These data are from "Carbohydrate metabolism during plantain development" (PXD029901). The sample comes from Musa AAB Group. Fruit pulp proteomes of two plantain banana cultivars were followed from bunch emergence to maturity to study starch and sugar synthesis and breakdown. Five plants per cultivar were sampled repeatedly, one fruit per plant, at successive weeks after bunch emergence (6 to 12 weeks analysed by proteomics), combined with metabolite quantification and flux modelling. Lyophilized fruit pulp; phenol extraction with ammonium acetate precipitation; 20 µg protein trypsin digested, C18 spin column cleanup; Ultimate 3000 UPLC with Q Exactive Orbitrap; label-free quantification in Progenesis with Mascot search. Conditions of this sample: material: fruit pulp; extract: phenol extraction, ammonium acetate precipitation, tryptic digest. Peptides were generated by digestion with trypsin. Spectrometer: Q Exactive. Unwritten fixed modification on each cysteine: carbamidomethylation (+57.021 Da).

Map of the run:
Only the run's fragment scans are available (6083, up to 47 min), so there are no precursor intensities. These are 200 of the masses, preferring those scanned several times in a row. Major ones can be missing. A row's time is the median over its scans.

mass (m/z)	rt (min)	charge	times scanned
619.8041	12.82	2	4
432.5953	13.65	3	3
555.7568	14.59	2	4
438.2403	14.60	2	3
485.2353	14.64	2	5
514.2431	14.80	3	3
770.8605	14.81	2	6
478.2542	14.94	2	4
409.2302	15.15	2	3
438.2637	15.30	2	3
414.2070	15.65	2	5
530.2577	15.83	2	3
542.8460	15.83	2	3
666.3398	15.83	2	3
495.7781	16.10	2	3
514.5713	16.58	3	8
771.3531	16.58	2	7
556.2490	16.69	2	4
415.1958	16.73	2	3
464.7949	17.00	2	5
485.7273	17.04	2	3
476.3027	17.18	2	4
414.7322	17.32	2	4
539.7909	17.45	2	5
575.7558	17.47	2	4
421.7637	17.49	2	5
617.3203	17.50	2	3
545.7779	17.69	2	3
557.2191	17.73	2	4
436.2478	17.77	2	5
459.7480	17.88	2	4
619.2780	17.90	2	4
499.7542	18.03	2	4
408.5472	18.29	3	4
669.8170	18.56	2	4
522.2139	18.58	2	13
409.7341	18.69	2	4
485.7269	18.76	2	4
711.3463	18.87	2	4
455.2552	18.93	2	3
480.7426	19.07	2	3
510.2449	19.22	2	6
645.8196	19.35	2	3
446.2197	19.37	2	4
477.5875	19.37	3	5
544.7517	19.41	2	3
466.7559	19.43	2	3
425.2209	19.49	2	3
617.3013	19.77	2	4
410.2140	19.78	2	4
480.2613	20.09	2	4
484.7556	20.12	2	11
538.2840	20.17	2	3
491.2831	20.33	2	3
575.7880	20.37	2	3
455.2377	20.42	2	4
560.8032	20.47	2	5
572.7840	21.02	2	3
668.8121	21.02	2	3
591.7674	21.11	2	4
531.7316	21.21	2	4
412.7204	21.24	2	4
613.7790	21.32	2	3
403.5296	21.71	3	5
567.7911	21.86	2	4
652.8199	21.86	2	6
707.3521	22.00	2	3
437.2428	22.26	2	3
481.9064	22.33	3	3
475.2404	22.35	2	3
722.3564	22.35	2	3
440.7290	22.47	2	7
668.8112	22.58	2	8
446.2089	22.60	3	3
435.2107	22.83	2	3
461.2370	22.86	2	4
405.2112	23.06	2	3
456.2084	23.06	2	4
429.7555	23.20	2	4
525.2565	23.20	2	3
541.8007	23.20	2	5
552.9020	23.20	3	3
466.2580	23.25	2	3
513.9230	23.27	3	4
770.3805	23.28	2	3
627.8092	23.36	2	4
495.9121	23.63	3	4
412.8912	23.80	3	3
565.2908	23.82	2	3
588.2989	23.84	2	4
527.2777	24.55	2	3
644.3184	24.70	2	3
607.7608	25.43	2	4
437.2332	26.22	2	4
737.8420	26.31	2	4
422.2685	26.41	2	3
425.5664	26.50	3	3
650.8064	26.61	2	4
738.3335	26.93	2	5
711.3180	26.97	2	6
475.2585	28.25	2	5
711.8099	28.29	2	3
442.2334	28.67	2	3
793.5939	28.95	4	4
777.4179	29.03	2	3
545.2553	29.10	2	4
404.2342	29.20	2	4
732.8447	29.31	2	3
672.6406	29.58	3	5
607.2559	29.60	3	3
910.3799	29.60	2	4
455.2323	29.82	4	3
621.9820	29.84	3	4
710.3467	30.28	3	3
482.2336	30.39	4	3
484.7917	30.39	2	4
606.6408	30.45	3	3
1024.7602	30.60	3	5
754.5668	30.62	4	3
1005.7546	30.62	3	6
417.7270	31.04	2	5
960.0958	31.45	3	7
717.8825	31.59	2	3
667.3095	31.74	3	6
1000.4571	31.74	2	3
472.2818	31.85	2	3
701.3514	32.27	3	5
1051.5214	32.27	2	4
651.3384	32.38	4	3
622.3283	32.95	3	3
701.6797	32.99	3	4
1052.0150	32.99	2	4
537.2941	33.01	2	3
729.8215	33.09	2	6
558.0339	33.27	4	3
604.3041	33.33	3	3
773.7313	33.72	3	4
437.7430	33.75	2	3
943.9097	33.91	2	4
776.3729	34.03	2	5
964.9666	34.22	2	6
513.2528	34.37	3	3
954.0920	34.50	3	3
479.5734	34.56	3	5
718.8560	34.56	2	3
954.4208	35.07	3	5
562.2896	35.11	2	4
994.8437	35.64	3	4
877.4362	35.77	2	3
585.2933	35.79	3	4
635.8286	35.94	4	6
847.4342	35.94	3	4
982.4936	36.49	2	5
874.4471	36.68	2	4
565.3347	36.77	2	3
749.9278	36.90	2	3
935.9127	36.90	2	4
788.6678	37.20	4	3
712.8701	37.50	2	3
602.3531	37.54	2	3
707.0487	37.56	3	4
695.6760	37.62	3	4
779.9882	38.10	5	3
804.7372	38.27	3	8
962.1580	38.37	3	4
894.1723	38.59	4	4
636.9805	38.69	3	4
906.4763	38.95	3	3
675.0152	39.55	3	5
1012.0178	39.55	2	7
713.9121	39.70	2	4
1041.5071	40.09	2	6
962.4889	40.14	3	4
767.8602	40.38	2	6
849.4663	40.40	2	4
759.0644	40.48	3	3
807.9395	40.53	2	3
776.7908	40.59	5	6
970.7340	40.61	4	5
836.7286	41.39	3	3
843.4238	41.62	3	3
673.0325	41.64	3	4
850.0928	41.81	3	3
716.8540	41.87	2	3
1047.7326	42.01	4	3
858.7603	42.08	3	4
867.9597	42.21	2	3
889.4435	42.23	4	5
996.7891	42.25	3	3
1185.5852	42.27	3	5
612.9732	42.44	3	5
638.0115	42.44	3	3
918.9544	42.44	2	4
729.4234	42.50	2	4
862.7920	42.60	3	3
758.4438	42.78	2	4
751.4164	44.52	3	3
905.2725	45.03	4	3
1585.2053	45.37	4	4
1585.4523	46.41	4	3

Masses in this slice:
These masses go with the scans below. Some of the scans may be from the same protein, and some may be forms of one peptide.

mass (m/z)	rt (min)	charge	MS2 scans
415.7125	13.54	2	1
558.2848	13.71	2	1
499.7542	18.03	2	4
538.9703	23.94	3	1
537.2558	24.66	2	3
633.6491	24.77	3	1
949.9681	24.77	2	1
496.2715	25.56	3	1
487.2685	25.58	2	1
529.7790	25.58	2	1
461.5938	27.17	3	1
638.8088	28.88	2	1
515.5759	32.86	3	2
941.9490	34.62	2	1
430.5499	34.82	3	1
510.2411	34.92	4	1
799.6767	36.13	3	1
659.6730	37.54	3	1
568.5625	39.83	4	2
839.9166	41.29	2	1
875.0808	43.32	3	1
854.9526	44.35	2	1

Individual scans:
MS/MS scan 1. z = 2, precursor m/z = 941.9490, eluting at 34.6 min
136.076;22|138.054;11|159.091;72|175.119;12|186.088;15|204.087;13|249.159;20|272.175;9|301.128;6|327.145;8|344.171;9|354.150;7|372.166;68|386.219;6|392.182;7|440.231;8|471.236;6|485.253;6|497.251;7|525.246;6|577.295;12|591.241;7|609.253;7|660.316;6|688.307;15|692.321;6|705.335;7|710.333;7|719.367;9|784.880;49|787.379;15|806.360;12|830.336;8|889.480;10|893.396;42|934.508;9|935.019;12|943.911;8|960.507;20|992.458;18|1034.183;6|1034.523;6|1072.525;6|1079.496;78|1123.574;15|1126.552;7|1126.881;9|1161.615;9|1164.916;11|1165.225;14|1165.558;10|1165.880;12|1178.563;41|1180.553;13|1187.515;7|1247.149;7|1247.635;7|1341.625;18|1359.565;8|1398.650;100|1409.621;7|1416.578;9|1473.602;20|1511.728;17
Suggested sequence: ANWIGYVSVSNDETTAR
Confidence: 99%
Assigned peaks:
| m/z | ion |
|---|---|
| 175.12 | y1 |
| 577.30 | y5 |
| 692.32 | y6 |
| 806.36 | y7 |
| 893.40 | y8 |
| 992.46 | y9 |
| 1079.50 | y10 |
| 1178.56 | y11 |
| 1341.63 | y12 |
| 1398.65 | y13 |
| 1511.73 | y14 |
| 186.09 | b2 |
| 372.17 | b3 |
| 485.25 | b4 |
| 705.34 | b6 |
| 525.25 | b5-NH3 |
| 688.31 | b6-NH3 |
| 787.38 | b7-NH3 |
| 344.17 | a3 |
| 301.13 | int(NW) |
| 471.24 | int(NWIG) |
| 136.08 | imm(Y) |
| 159.09 | imm(W) |

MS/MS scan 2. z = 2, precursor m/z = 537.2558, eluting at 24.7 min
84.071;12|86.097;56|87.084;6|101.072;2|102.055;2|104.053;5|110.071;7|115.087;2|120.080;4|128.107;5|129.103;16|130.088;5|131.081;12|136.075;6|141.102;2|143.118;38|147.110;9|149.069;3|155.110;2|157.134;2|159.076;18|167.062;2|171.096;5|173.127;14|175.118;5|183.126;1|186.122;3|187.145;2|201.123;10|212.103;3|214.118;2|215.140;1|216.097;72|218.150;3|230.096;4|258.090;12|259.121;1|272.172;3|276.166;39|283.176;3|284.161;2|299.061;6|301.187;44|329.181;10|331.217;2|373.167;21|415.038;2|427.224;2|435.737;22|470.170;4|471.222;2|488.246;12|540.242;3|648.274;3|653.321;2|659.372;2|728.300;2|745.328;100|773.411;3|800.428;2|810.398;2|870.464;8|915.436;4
Suggested sequence: SAGIPCPDTR
Confidence: 99%
Assigned peaks:
| m/z | ion |
|---|---|
| 175.12 | y1 |
| 276.17 | y2 |
| 488.25 | y4 |
| 648.27 | y5 |
| 745.33 | y6 |
| 373.17 | y6++ |
| 915.44 | y8 |
| 159.08 | b2 |
| 216.10 | b3 |
| 329.18 | b4 |
| 471.22 | y4-NH3 |
| 728.30 | y6-NH3 |
| 131.08 | a2 |
| 301.19 | a4 |
| 230.10 | int(PC-CO) |
| 258.09 | int(PC) |
| 470.17 | int(PCPD) |
| 86.10 | imm(L/I) |

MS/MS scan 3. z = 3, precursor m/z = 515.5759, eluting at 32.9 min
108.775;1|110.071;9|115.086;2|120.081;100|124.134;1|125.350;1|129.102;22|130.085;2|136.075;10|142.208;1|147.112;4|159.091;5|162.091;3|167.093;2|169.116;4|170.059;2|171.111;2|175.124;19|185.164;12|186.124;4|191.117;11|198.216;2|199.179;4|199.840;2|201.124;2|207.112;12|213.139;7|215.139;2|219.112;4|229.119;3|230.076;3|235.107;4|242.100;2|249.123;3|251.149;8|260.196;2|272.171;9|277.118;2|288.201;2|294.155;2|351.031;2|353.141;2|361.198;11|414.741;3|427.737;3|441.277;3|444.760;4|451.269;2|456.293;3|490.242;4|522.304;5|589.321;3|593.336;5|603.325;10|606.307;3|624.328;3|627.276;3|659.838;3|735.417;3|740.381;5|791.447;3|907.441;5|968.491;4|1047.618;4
Suggested sequence: unknown

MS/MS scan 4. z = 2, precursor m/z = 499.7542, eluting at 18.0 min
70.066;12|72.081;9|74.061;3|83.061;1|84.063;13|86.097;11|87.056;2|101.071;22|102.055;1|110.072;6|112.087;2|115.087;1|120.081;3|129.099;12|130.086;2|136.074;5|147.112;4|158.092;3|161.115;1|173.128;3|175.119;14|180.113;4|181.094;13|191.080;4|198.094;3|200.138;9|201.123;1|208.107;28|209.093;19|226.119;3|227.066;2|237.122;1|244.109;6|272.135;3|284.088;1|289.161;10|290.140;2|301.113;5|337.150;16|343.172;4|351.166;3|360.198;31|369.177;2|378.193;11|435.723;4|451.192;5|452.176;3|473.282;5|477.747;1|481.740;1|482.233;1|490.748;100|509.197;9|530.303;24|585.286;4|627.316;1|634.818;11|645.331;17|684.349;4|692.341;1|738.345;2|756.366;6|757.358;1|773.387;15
Suggested sequence: QPQDGLANR
Confidence: 99%
Assigned peaks:
| m/z | ion |
|---|---|
| 175.12 | y1 |
| 289.16 | y2 |
| 360.20 | y3 |
| 473.28 | y4 |
| 530.30 | y5 |
| 645.33 | y6 |
| 773.39 | y7 |
| 435.72 | y8++ |
| 226.12 | b2 |
| 158.09 | y1-NH3 |
| 272.14 | y2-NH3 |
| 343.17 | y3-NH3 |
| 627.32 | y6-H2O |
| 756.37 | y7-NH3 |
| 378.19 | y7-H2O++ |
| 208.11 | b2-H2O |
| 209.09 | b2-NH3 |
| 337.15 | b3-NH3 |
| 451.19 | b4-H2O |
| 452.18 | b4-NH3 |
| 509.20 | b5-NH3 |
| 692.34 | b7-H2O |
| 101.07 | a1 |
| 490.75 | precursor-H2O++ |
| 301.11 | int(QDG) |
| 70.07 | imm(P) |
| 86.10 | imm(L/I) |
| 87.06 | imm(N) |
| 112.09 | imm(R-NH3) |

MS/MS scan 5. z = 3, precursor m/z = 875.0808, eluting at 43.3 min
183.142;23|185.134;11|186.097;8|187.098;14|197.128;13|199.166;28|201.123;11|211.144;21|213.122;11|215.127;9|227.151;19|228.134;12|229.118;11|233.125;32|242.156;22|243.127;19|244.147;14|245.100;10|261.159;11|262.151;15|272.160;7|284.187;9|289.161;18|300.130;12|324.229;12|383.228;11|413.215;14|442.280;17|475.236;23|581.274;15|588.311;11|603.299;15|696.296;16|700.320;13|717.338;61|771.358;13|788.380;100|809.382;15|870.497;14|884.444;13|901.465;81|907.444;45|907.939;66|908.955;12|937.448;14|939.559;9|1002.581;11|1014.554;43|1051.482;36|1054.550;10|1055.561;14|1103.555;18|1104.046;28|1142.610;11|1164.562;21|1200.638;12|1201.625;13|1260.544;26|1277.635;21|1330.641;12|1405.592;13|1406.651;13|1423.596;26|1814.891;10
Suggested sequence: LIGWGTSDEGEDYWLLANQWNR
Confidence: 90%
Assigned peaks:
| m/z | ion |
|---|---|
| 289.16 | y2 |
| 475.24 | y3 |
| 603.30 | y4 |
| 717.34 | y5 |
| 788.38 | y6 |
| 901.47 | y7 |
| 1014.55 | y8 |
| 1200.64 | y9 |
| 1260.54 | b12 |
| 1423.60 | b13 |
| 700.32 | y5-NH3 |
| 771.36 | y6-NH3 |
| 884.44 | y7-NH3 |
| 1405.59 | b13-H2O |

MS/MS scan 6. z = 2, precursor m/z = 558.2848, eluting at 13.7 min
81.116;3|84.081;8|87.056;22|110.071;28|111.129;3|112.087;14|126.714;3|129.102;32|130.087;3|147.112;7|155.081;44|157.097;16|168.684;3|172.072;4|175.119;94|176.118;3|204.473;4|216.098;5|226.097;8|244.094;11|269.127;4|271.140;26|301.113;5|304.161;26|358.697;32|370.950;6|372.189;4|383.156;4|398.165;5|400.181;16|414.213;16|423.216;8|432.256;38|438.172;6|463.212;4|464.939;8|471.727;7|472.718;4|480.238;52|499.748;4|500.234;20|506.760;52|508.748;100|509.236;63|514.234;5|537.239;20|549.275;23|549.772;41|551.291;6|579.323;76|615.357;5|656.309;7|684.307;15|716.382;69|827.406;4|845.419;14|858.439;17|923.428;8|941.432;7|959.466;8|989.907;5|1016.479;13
Suggested sequence: VGNEHFKER
Confidence: 99%
Assigned peaks:
| m/z | ion |
|---|---|
| 175.12 | y1 |
| 304.16 | y2 |
| 432.26 | y3 |
| 579.32 | y4 |
| 716.38 | y5 |
| 358.70 | y5++ |
| 845.42 | y6 |
| 423.22 | y6++ |
| 959.47 | y7 |
| 480.24 | y7++ |
| 1016.48 | y8 |
| 508.75 | y8++ |
| 157.10 | b2 |
| 271.14 | b3 |
| 400.18 | b4 |
| 537.24 | b5 |
| 269.13 | b5++ |
| 684.31 | b6 |
| 827.41 | y6-H2O |
| 414.21 | y6-H2O++ |
| 471.73 | y7-NH3++ |
| 500.23 | y8-NH3++ |
| 383.16 | b4-NH3 |
| 923.43 | b8-H2O |
| 129.10 | a2 |
| 372.19 | a4 |
| 656.31 | a6 |
| 549.28 | precursor-H2O++ |
| 549.77 | precursor-NH3++ |
| 172.07 | int(GN) |
| 216.10 | int(NE-CO) |
| 244.09 | int(NE) |
| 301.11 | int(GNE) |
| 438.17 | int(GNEH) |
| 84.08 | imm(K-NH3) |
| 87.06 | imm(N) |
| 110.07 | imm(H) |
| 112.09 | imm(R-NH3) |

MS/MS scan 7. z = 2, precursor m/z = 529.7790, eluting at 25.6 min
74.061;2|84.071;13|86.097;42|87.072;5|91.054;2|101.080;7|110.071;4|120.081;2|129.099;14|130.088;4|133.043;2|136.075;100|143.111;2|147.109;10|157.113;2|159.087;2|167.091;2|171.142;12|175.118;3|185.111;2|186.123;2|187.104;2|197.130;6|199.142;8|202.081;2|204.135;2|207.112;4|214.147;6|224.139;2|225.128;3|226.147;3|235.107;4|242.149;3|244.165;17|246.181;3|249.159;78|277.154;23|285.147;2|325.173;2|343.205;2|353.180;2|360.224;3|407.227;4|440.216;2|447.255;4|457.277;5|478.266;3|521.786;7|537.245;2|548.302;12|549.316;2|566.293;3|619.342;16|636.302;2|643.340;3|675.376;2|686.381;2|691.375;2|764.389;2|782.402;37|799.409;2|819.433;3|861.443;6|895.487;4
Suggested sequence: YLYATSNVK
Confidence: 99%
Assigned peaks:
| m/z | ion |
|---|---|
| 246.18 | y2 |
| 360.22 | y3 |
| 447.26 | y4 |
| 548.30 | y5 |
| 619.34 | y6 |
| 782.40 | y7 |
| 895.49 | y8 |
| 277.15 | b2 |
| 440.22 | b3 |
| 130.09 | y1-NH3 |
| 764.39 | y7-H2O |
| 249.16 | a2 |
| 202.08 | int(SN) |
| 207.11 | int(YA-CO) |
| 235.11 | int(YA) |
| 74.06 | imm(T) |
| 86.10 | imm(L/I) |
| 136.08 | imm(Y) |

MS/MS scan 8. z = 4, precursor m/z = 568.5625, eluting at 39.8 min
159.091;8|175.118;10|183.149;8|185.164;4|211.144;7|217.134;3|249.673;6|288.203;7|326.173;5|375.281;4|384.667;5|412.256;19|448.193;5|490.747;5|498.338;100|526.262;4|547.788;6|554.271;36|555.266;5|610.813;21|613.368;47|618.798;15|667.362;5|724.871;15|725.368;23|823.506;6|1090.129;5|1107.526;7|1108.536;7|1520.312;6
Suggested sequence: VIHGRDDWAGLLDPIDPLLR
Confidence: 90%
Assigned peaks:
| m/z | ion |
|---|---|
| 175.12 | y1 |
| 288.20 | y2 |
| 498.34 | y4 |
| 249.67 | y4++ |
| 613.37 | y5 |
| 823.51 | y7 |
| 412.26 | y7++ |
| 1107.53 | b10 |
| 554.27 | b10++ |
| 610.81 | b11++ |
| 667.36 | b12++ |
| 724.87 | b13++ |
| 185.16 | a2 |
| 183.15 | int(PI-CO) |
| 211.14 | int(PI) |
| 326.17 | int(LDP) |
| 159.09 | imm(W) |
| 725.37 | b13++ iso1 |
| 1108.54 | b10 iso1 |

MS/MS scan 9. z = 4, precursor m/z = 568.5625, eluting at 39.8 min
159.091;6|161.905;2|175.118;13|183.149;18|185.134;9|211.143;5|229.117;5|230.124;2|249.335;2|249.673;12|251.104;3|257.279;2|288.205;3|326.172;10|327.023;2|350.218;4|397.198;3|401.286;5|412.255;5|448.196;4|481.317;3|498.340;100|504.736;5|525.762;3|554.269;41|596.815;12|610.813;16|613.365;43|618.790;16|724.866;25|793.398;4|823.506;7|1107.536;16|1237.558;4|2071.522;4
Same precursor as scan 8 and at about the same time. Recurring here: scan 8's b13++, y1, y2, y4, y4++, y5, y7 and y7++.
Suggested sequence: VIHGRDDWAGLLDPIDPLLR
Confidence: 99%
Assigned peaks:
| m/z | ion |
|---|---|
| 175.12 | y1 |
| 288.21 | y2 |
| 401.29 | y3 |
| 498.34 | y4 |
| 249.67 | y4++ |
| 613.37 | y5 |
| 823.51 | y7 |
| 412.26 | y7++ |
| 350.22 | b3 |
| 793.40 | b7 |
| 397.20 | b7++ |
| 525.76 | b9++ |
| 1107.54 | b10 |
| 554.27 | b10++ |
| 610.81 | b11++ |
| 724.87 | b13++ |
| 481.32 | y4-NH3 |
| 183.15 | int(PI-CO) |
| 211.14 | int(PI) |
| 229.12 | int(LD) |
| 326.17 | int(LDP) |
| 159.09 | imm(W) |

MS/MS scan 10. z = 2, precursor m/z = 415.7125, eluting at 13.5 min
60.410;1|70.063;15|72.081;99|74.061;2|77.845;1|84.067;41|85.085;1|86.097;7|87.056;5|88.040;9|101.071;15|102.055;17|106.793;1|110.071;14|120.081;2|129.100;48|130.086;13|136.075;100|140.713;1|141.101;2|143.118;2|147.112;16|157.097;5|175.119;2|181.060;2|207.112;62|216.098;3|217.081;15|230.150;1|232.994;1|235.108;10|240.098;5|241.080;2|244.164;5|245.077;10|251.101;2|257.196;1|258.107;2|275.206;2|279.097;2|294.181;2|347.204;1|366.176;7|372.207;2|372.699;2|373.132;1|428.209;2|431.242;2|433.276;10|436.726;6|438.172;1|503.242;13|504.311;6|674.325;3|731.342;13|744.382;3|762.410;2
Compared with scan 6, the neutral mass is about 285.14 Da lighter. Recurring here: that scan's b2. Moved by the same mass: scan 6's y3 to 147.11 (y1 here), y4 to 294.18 (y2 here), y5 to 431.24 (y3 here), y7 to 674.33 (y5 here), y8 to 731.34 (y6 here).
Suggested sequence: VGNEHFK
Confidence: 98%
Assigned peaks:
| m/z | ion |
|---|---|
| 147.11 | y1 |
| 294.18 | y2 |
| 431.24 | y3 |
| 674.33 | y5 |
| 731.34 | y6 |
| 366.18 | y6++ |
| 157.10 | b2 |
| 130.09 | y1-NH3 |
| 129.10 | a2 |
| 438.17 | int(GNEH) |
| 72.08 | imm(V) |
| 87.06 | imm(N) |
| 102.06 | imm(E) |
| 110.07 | imm(H) |
| 120.08 | imm(F) |

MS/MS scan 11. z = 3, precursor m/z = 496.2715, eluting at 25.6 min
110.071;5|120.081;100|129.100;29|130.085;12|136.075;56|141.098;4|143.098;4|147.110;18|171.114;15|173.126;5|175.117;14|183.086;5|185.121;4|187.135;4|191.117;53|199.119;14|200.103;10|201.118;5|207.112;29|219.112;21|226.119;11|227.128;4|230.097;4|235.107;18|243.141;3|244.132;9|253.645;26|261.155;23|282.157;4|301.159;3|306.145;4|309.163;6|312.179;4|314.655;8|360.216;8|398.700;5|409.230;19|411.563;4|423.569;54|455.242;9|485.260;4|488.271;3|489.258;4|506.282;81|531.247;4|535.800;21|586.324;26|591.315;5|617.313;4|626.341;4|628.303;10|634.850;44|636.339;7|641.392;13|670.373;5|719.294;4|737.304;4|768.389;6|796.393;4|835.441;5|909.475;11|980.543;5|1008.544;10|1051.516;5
Suggested sequence: FAPTTGRDPALVNK
Confidence: 99%
Assigned peaks:
| m/z | ion |
|---|---|
| 147.11 | y1 |
| 261.16 | y2 |
| 641.39 | y6 |
| 535.80 | y10++ |
| 586.32 | y11++ |
| 634.85 | y12++ |
| 423.57 | y12+++ |
| 670.37 | y13++ |
| 219.11 | b2 |
| 130.09 | y1-NH3 |
| 244.13 | y2-NH3 |
| 626.34 | y12-NH3++ |
| 191.12 | a2 |
| 628.30 | int(PTTGRD) |
| 120.08 | imm(F) |
Likely also present: YAAQTDSLEPPHR, charge 3, m/z 495.58; its peaks: y1 175.12, b2 235.11, b3 306.15, y2 312.18, y3 409.23, y4 506.28, b7 737.30, y7 835.44, y9 1051.52

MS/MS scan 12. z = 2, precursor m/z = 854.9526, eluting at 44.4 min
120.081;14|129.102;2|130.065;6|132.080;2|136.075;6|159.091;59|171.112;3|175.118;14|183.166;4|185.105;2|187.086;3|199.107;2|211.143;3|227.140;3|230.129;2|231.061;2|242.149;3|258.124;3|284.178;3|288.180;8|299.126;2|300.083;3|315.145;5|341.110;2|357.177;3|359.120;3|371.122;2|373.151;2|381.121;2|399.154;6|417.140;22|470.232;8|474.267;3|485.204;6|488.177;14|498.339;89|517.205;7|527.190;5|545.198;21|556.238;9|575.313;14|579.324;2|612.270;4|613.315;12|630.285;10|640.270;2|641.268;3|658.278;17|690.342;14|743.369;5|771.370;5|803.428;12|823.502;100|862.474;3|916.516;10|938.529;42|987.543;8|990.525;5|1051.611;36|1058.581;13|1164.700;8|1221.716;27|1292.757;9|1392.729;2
Compared with scan 8, this peptide measures about 562.33 Da lighter. Recurring here: that scan's y1, y4 and y7. Moved by the same mass: scan 8's b10 to 545.20 (b5 here).
Suggested sequence: DDWAGLLDPIDPLLR
Confidence: 99%
Assigned peaks:
| m/z | ion |
|---|---|
| 175.12 | y1 |
| 498.34 | y4 |
| 823.50 | y7 |
| 938.53 | y8 |
| 1051.61 | y9 |
| 1164.70 | y10 |
| 1221.72 | y11 |
| 1292.76 | y12 |
| 231.06 | b2 |
| 417.14 | b3 |
| 488.18 | b4 |
| 545.20 | b5 |
| 658.28 | b6 |
| 771.37 | b7 |
| 527.19 | b5-H2O |
| 640.27 | b6-H2O |
| 517.21 | a5 |
| 630.29 | a6 |
| 743.37 | a7 |
| 171.11 | int(GL) |
| 211.14 | int(PI) |
| 230.13 | int(WA-CO) |
| 242.15 | int(AGL) |
| 258.12 | int(WA) |
| 315.15 | int(WAG) |
| 373.15 | int(DWA) |
| 159.09 | imm(W) |

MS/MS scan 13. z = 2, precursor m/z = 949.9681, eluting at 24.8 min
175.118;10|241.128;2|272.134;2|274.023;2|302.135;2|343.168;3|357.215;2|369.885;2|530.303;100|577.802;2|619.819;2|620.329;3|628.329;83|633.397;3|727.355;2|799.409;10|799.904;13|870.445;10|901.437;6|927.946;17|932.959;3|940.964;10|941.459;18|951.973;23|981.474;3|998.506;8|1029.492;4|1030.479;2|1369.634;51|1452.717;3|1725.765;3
Suggested sequence: TAEQVDTRQPQDGLANR
Confidence: 90%
Assigned peaks:
| m/z | ion |
|---|---|
| 175.12 | y1 |
| 530.30 | y5 |
| 870.45 | y8 |
| 998.51 | y9 |
| 577.80 | y10++ |
| 628.33 | y11++ |
| 799.41 | y14++ |
| 302.14 | b3 |
| 901.44 | b8 |
| 1029.49 | b9 |
| 1369.63 | b12 |
| 272.13 | y2-NH3 |
| 343.17 | y3-NH3 |
| 981.47 | y9-NH3 |
| 619.82 | y11-NH3++ |
| 1452.72 | y13-NH3 |
| 940.96 | precursor-H2O++ |
| 941.46 | precursor-NH3++ |
| 799.90 | y14++ iso1 |

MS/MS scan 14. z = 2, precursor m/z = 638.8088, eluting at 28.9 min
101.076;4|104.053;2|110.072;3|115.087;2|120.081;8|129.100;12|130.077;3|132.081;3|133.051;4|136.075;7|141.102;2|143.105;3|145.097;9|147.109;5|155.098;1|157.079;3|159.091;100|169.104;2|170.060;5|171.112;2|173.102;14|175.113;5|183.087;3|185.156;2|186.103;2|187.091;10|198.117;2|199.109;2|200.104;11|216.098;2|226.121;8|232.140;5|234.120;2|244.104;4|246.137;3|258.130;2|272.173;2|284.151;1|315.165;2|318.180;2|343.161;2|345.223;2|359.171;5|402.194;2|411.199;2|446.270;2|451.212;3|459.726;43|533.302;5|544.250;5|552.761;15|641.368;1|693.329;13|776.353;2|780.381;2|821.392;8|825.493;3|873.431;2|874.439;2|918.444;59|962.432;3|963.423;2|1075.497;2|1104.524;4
Suggested sequence: TAWPQCSTIGR
Confidence: 99%
Assigned peaks:
| m/z | ion |
|---|---|
| 232.14 | y2 |
| 345.22 | y3 |
| 446.27 | y4 |
| 533.30 | y5 |
| 693.33 | y6 |
| 821.39 | y7 |
| 411.20 | y7++ |
| 918.44 | y8 |
| 459.73 | y8++ |
| 1104.52 | y9 |
| 552.76 | y9++ |
| 359.17 | b3 |
| 402.19 | y7-H2O++ |
| 451.21 | y8-NH3++ |
| 544.25 | y9-NH3++ |
| 145.10 | a2 |
| 171.11 | int(IG) |
| 159.09 | imm(W) |

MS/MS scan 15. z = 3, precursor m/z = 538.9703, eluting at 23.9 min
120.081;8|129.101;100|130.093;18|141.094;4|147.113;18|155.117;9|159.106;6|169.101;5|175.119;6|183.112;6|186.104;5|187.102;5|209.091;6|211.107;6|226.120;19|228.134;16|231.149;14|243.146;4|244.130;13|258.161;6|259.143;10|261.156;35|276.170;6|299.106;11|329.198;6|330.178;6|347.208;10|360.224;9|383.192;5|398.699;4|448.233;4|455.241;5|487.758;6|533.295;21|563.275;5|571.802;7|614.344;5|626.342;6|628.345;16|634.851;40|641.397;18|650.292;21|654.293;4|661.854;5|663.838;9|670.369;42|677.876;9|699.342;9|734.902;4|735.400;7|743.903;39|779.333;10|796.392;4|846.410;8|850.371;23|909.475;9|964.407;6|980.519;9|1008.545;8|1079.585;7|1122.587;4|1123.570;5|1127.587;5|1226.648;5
Compared with scan 11, the neutral mass is about 128.10 Da heavier. The peaks in common include scan 11's y1, y2, y6, y12++ and y13++. Shifted by that mass: scan 11's b2 to 347.21 (b3 here).
Suggested sequence: KFAPTTGRDPALVNK
Confidence: 99%
Assigned peaks:
| m/z | ion |
|---|---|
| 147.11 | y1 |
| 261.16 | y2 |
| 360.22 | y3 |
| 641.40 | y6 |
| 634.85 | y12++ |
| 670.37 | y13++ |
| 743.90 | y14++ |
| 276.17 | b2 |
| 347.21 | b3 |
| 487.76 | b9++ |
| 571.80 | b11++ |
| 628.35 | b12++ |
| 677.88 | b13++ |
| 734.90 | b14++ |
| 129.10 | y1-H2O |
| 243.15 | y2-H2O |
| 244.13 | y2-NH3 |
| 626.34 | y12-NH3++ |
| 661.85 | y13-NH3++ |
| 258.16 | b2-H2O |
| 259.14 | b2-NH3 |
| 329.20 | b3-H2O |
| 330.18 | b3-NH3 |
| 533.30 | precursor-NH3+++ |
| 120.08 | imm(F) |
| 735.40 | b14++ iso1 |
Likely also present: LNAESDCLR, charge 2, m/z 539.25; its peaks: y1 175.12, b2 228.13, y3 448.23, y5 650.29, y6 779.33, y7 850.37

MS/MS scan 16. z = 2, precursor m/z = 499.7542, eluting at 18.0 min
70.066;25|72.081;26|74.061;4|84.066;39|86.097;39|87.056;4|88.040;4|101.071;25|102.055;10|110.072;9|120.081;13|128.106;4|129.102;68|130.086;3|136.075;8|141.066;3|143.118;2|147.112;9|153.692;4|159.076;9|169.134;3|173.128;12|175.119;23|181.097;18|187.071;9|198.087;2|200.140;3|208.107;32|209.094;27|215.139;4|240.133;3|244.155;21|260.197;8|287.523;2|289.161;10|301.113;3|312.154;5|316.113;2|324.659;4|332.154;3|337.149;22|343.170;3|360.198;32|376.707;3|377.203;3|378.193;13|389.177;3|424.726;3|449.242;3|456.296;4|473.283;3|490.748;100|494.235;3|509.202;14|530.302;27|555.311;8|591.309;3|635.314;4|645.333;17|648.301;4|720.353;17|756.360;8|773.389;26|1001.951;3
Same precursor as scan 4 and at about the same time. Shared peaks include scan 4's y1, y2, y3, y4, y5, y6 and y7.
Suggested sequence: QPQDGLANR
Confidence: 99%
Assigned peaks:
| m/z | ion |
|---|---|
| 175.12 | y1 |
| 289.16 | y2 |
| 360.20 | y3 |
| 473.28 | y4 |
| 530.30 | y5 |
| 645.33 | y6 |
| 773.39 | y7 |
| 343.17 | y3-NH3 |
| 756.36 | y7-NH3 |
| 378.19 | y7-H2O++ |
| 208.11 | b2-H2O |
| 209.09 | b2-NH3 |
| 337.15 | b3-NH3 |
| 509.20 | b5-NH3 |
| 101.07 | a1 |
| 490.75 | precursor-H2O++ |
| 301.11 | int(QDG) |
| 70.07 | imm(P) |
| 86.10 | imm(L/I) |
| 87.06 | imm(N) |
| 88.04 | imm(D) |

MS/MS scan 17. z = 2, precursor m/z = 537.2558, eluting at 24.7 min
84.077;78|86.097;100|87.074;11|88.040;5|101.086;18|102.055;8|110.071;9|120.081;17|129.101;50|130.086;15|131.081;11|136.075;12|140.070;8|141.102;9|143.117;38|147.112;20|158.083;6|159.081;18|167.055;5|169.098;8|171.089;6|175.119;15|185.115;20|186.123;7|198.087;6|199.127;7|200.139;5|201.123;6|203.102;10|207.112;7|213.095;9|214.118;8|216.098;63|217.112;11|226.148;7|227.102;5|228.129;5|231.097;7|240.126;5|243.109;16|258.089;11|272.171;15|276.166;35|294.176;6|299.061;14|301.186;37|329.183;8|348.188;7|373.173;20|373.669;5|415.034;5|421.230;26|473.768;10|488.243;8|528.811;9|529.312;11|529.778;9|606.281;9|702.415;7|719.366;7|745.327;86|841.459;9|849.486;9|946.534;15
Same precursor as scan 2 and at about the same time. The peaks in common include that scan's b3, b4, y1, y2, y4, y6 and y6++.
Suggested sequence: SAGIPCPDTR
Confidence: 99%
Assigned peaks:
| m/z | ion |
|---|---|
| 175.12 | y1 |
| 276.17 | y2 |
| 488.24 | y4 |
| 745.33 | y6 |
| 373.17 | y6++ |
| 216.10 | b3 |
| 329.18 | b4 |
| 198.09 | b3-H2O |
| 131.08 | a2 |
| 301.19 | a4 |
| 86.10 | imm(L/I) |
| 88.04 | imm(D) |

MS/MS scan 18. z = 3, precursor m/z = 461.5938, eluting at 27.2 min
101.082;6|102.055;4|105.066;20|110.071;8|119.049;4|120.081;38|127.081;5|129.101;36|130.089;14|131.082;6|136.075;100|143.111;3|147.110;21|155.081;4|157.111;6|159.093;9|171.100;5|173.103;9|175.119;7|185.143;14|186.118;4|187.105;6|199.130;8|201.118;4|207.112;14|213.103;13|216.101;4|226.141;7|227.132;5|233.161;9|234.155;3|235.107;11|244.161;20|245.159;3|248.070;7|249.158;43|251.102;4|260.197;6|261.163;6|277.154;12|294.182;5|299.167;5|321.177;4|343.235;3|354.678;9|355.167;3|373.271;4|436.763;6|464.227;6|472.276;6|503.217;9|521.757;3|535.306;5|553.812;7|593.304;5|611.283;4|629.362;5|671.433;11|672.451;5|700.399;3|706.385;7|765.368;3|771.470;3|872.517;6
Against scan 7, this peptide measures about 324.22 Da heavier. Shared peaks include that scan's b2. Moved by the same mass: that scan's y4 to 771.47 (y7 here), y5 to 872.52 (y8 here).
Suggested sequence: YLYATSNVKVPK
Confidence: 99%
Assigned peaks:
| m/z | ion |
|---|---|
| 147.11 | y1 |
| 244.16 | y2 |
| 343.24 | y3 |
| 771.47 | y7 |
| 872.52 | y8 |
| 436.76 | y8++ |
| 472.28 | y9++ |
| 553.81 | y10++ |
| 277.15 | b2 |
| 129.10 | y1-H2O |
| 249.16 | a2 |
| 136.08 | imm(Y) |

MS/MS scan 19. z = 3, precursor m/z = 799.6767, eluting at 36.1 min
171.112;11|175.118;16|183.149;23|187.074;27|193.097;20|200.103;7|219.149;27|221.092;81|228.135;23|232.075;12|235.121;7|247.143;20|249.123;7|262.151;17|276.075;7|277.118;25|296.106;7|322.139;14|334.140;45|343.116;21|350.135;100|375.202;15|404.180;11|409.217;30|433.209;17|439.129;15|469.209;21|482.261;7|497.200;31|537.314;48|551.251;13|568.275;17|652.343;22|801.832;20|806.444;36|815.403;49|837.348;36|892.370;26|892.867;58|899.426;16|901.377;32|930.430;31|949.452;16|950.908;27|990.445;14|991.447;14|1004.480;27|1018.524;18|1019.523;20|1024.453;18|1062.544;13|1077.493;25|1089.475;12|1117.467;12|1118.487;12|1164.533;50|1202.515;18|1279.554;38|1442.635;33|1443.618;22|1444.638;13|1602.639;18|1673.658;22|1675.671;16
Suggested sequence: YGEFVQACYDSFDYDKFSR
Confidence: 99%
Assigned peaks:
| m/z | ion |
|---|---|
| 175.12 | y1 |
| 262.15 | y2 |
| 409.22 | y3 |
| 537.31 | y4 |
| 652.34 | y5 |
| 815.40 | y6 |
| 930.43 | y7 |
| 1077.49 | y8 |
| 1164.53 | y9 |
| 1279.55 | y10 |
| 1442.64 | y11 |
| 1602.64 | y12 |
| 801.83 | y12++ |
| 1673.66 | y13 |
| 837.35 | y13++ |
| 901.38 | y14++ |
| 950.91 | y15++ |
| 1024.45 | y16++ |
| 1117.47 | y18++ |
| 221.09 | b2 |
| 350.14 | b3 |
| 497.20 | b4 |
| 892.37 | y14-H2O++ |
| 892.87 | y14-NH3++ |
| 193.10 | a2 |
| 322.14 | a3 |
| 469.21 | a4 |
| 200.10 | int(QA) |
| 219.15 | int(FV-CO) |
| 228.14 | int(VQ) |
| 232.08 | int(AC) |
| 247.14 | int(FV) |
| 249.12 | int(EF-CO) |
| 277.12 | int(EF) |
| 334.14 | int(GEF) |
| 375.20 | int(FVQ) |
| 433.21 | int(GEFV) |
| 439.13 | int(CYD) |

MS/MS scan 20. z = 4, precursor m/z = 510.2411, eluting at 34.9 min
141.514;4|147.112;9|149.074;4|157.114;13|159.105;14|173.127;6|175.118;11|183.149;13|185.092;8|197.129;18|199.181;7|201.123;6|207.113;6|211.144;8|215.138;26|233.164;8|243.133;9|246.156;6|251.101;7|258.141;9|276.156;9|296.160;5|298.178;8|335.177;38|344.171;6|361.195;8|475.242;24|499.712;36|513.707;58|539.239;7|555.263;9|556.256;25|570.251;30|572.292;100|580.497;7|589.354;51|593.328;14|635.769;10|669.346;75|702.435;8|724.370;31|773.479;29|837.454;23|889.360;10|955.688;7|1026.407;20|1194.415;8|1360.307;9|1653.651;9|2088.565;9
Suggested sequence: SCDFLHEHLMVPPNWR
Confidence: 99%
Assigned peaks:
| m/z | ion |
|---|---|
| 175.12 | y1 |
| 361.20 | y2 |
| 475.24 | y3 |
| 572.29 | y4 |
| 669.35 | y5 |
| 335.18 | y5++ |
| 1026.41 | b8 |
| 513.71 | b8++ |
| 570.25 | b9++ |
| 635.77 | b10++ |
| 344.17 | y2-NH3 |
| 555.26 | y4-NH3 |
| 197.13 | int(VP) |

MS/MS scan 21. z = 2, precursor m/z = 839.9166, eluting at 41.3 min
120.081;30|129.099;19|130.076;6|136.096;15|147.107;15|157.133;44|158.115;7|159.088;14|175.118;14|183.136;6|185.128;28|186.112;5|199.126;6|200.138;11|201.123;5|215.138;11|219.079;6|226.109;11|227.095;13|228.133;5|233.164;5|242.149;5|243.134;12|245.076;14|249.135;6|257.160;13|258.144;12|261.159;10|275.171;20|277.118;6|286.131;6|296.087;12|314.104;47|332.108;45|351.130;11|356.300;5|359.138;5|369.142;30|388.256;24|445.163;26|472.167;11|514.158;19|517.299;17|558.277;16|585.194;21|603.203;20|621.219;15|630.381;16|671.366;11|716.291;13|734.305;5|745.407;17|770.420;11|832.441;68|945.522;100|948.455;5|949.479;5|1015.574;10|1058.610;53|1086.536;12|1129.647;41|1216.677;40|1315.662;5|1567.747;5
Suggested sequence: EDSMSAIISDLELQK
Confidence: 99%
Assigned peaks:
| m/z | ion |
|---|---|
| 275.17 | y2 |
| 388.26 | y3 |
| 517.30 | y4 |
| 630.38 | y5 |
| 745.41 | y6 |
| 832.44 | y7 |
| 945.52 | y8 |
| 1058.61 | y9 |
| 1129.65 | y10 |
| 1216.68 | y11 |
| 245.08 | b2 |
| 332.11 | b3 |
| 621.22 | b6 |
| 734.31 | b7 |
| 257.16 | y2-H2O |
| 258.14 | y2-NH3 |
| 603.20 | b6-H2O |
| 716.29 | b7-H2O |
| 157.13 | int(AI-CO) |
| 185.13 | int(AI) |
| 201.12 | int(IS) |
| 215.14 | int(LE-CO) |
| 219.08 | int(SM) |
| 242.15 | int(LQ) |
| 243.13 | int(LE) |

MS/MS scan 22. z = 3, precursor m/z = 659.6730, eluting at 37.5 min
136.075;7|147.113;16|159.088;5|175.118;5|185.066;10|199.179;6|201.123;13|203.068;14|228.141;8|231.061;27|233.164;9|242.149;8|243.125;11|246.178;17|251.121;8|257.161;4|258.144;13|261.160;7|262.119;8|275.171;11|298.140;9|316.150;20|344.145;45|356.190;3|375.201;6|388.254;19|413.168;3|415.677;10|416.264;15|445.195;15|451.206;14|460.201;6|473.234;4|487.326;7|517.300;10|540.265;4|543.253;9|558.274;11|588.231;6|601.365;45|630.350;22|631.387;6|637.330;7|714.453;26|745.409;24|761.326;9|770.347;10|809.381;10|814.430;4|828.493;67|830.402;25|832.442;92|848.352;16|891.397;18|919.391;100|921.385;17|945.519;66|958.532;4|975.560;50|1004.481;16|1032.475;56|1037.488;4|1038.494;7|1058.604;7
Compared with scan 21, this peptide measures about 298.18 Da heavier. The peaks in common include that scan's y2, y3, y4, y6, y7, y8 and y9. Moved by the same mass: scan 21's b2 to 543.25 (b5 here), b6 to 919.39 (b9 here), b7 to 1032.48 (b10 here).
Suggested sequence: AAREDSMSAIISDLELQK
Confidence: 99%
Assigned peaks:
| m/z | ion |
|---|---|
| 147.11 | y1 |
| 275.17 | y2 |
| 388.25 | y3 |
| 517.30 | y4 |
| 745.41 | y6 |
| 832.44 | y7 |
| 945.52 | y8 |
| 1058.60 | y9 |
| 543.25 | b5 |
| 761.33 | b7 |
| 848.35 | b8 |
| 919.39 | b9 |
| 460.20 | b9++ |
| 1032.48 | b10 |
| 257.16 | y2-H2O |
| 258.14 | y2-NH3 |
| 814.43 | y7-H2O |
| 415.68 | b8-H2O++ |
| 891.40 | a9 |
| 1004.48 | a10 |
| 201.12 | int(IS) |
| 203.07 | int(DS) |
| 242.15 | int(LQ) |
| 298.14 | int(ISD-H2O) |
| 316.15 | int(ISD) |
| 445.20 | int(SDLE) |
Likely also present: DDLFNINAGIVK, charge 2, m/z 659.85; its peaks: b2 231.06, b3 344.15, y5 487.33, y6 601.37, y7 714.45, y8 828.49, y9 975.56

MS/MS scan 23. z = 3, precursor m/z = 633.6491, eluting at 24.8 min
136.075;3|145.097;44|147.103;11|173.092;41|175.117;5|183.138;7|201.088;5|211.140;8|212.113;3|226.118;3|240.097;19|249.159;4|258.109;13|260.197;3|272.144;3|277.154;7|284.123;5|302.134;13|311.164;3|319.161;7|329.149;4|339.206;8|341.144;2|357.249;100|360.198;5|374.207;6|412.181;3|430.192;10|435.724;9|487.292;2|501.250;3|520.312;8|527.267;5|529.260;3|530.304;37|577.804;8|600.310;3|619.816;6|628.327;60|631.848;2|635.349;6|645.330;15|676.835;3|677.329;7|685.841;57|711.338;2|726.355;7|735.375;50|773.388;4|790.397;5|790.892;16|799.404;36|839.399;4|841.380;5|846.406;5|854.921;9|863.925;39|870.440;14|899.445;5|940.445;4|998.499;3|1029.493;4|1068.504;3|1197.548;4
The same neutral mass as scan 13, at another charge and at about the same time. Recurring here: that scan's b9, y1, y5, y8, y9, y10++, y11++ and y14++.
Suggested sequence: TAEQVDTRQPQDGLANR
Confidence: 99%
Assigned peaks:
| m/z | ion |
|---|---|
| 175.12 | y1 |
| 360.20 | y3 |
| 530.30 | y5 |
| 645.33 | y6 |
| 773.39 | y7 |
| 870.44 | y8 |
| 435.72 | y8++ |
| 998.50 | y9 |
| 577.80 | y10++ |
| 628.33 | y11++ |
| 685.84 | y12++ |
| 735.38 | y13++ |
| 799.40 | y14++ |
| 863.93 | y15++ |
| 899.45 | y16++ |
| 173.09 | b2 |
| 302.13 | b3 |
| 430.19 | b4 |
| 529.26 | b5 |
| 1029.49 | b9 |
| 619.82 | y11-NH3++ |
| 676.84 | y12-H2O++ |
| 677.33 | y12-NH3++ |
| 790.40 | y14-H2O++ |
| 790.89 | y14-NH3++ |
| 854.92 | y15-H2O++ |
| 284.12 | b3-H2O |
| 412.18 | b4-H2O |
| 145.10 | a2 |
| 201.09 | int(AE) |
| 226.12 | int(QP) |
| 240.10 | int(EQ-H2O) |
| 258.11 | int(EQ) |
| 341.14 | int(PQD) |

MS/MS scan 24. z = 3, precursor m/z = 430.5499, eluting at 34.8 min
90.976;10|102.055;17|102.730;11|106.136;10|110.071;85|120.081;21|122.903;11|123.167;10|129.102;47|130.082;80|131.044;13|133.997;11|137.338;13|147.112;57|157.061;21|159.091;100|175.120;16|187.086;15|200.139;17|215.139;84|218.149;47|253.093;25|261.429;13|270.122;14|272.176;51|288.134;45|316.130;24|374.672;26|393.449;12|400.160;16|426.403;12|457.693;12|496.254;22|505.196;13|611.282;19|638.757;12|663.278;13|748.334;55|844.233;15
Suggested sequence: LEWIHDFMAK
Confidence: 99%
Assigned peaks:
| m/z | ion |
|---|---|
| 147.11 | y1 |
| 218.15 | y2 |
| 496.25 | y4 |
| 611.28 | y5 |
| 748.33 | y6 |
| 374.67 | y6++ |
| 129.10 | y1-H2O |
| 200.14 | y2-H2O |
| 215.14 | a2 |
| 253.09 | int(HD) |
| 400.16 | int(HDF) |
| 102.06 | imm(E) |
| 110.07 | imm(H) |
| 120.08 | imm(F) |
| 159.09 | imm(W) |

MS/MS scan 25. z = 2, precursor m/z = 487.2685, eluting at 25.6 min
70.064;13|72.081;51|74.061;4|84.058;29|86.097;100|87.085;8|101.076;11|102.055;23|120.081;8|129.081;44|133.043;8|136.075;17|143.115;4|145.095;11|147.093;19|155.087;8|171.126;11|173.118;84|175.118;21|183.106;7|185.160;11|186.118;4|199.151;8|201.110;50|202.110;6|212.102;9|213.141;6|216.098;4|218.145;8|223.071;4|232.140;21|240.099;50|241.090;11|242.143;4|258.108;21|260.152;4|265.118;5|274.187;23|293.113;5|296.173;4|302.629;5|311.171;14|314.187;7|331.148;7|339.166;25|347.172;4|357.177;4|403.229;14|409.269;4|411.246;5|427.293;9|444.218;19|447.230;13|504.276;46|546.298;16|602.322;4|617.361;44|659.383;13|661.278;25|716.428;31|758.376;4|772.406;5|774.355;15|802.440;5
Suggested sequence: EQVLTEVR
Confidence: 99%
Assigned peaks:
| m/z | ion |
|---|---|
| 175.12 | y1 |
| 274.19 | y2 |
| 403.23 | y3 |
| 504.28 | y4 |
| 617.36 | y5 |
| 716.43 | y6 |
| 258.11 | b2 |
| 357.18 | b3 |
| 240.10 | b2-H2O |
| 339.17 | b3-H2O |
| 102.06 | a1 |
| 72.08 | imm(V) |
| 74.06 | imm(T) |
| 86.10 | imm(L/I) |

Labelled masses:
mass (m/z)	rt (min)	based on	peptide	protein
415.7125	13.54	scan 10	VGNEHFK	(wild Malaysian banana) hypothetical protein (A0A804KCN8)
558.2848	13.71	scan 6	VGNEHFKER	(wild Malaysian banana) hypothetical protein (A0A804KCN8)
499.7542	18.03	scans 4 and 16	QPQDGLANR	(wild Malaysian banana) hypothetical protein (A0A804KCN8)
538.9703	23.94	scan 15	KFAPTTGRDPALVNK	(wild Malaysian banana) hypothetical protein (A0A804KCN8)
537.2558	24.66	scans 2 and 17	SAGIPCPDTR	(wild Malaysian banana) hypothetical protein (A0A804KCN8)
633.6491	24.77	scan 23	TAEQVDTRQPQDGLANR	(wild Malaysian banana) hypothetical protein (A0A804KCN8)
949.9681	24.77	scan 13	TAEQVDTRQPQDGLANR	(wild Malaysian banana) hypothetical protein (A0A804KCN8)
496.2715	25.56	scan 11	FAPTTGRDPALVNK	(wild Malaysian banana) hypothetical protein (A0A804KCN8)
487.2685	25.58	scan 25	EQVLTEVR	(wild Malaysian banana) hypothetical protein (A0A804KCN8)
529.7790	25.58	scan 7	YLYATSNVK	(wild Malaysian banana) hypothetical protein (A0A804KCN8)
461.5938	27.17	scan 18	YLYATSNVKVPK	(wild Malaysian banana) hypothetical protein (A0A804KCN8)
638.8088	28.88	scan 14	TAWPQCSTIGR	Peptidase C1A papain C-terminal domain-containing protein (A0A804IGD1)
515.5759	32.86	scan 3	unknown	-
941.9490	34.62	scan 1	ANWIGYVSVSNDETTAR	(wild Malaysian banana) hypothetical protein (A0A804KCN8)
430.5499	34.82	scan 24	LEWIHDFMAK	(wild Malaysian banana) hypothetical protein (A0A804KCN8)
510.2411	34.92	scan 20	SCDFLHEHLMVPPNWR	(wild Malaysian banana) hypothetical protein (A0A804KCN8)
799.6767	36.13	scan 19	YGEFVQACYDSFDYDKFSR	(wild Malaysian banana) hypothetical protein (A0A804KCN8)
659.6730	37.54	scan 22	AAREDSMSAIISDLELQK	(wild Malaysian banana) hypothetical protein (A0A804KCN8)
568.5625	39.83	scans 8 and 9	VIHGRDDWAGLLDPIDPLLR	(wild Malaysian banana) hypothetical protein (A0A804KCN8)
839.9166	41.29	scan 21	EDSMSAIISDLELQK	(wild Malaysian banana) hypothetical protein (A0A804KCN8)
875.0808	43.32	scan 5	LIGWGTSDEGEDYWLLANQWNR	Peptidase C1A papain C-terminal domain-containing protein (A0A804IGD1)
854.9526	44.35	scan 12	DDWAGLLDPIDPLLR	(wild Malaysian banana) hypothetical protein (A0A804KCN8)

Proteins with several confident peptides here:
- Scans 1, 2, 4, 6, 7, 8, 9, 10, 11, 12, 13, 15, 16, 17, 18, 19, 20, 21, 22, 23, 24 and 25: 18 peptides of (wild Malaysian banana) hypothetical protein (GSMUA_91550.1, A0A804KCN8, Musa acuminata). These scans cover residues 55-89, 92-111, 117-135, 163-174, 190-206, 223-232, 238-247, 274-281, 341-349 and 435-465 of its 508 residues.
- Scans 5 and 14: 2 peptides of Peptidase C1A papain C-terminal domain-containing protein (A0A804IGD1, Musa acuminata). These scans cover residues 110-120 and 289-310 of its 358 residues.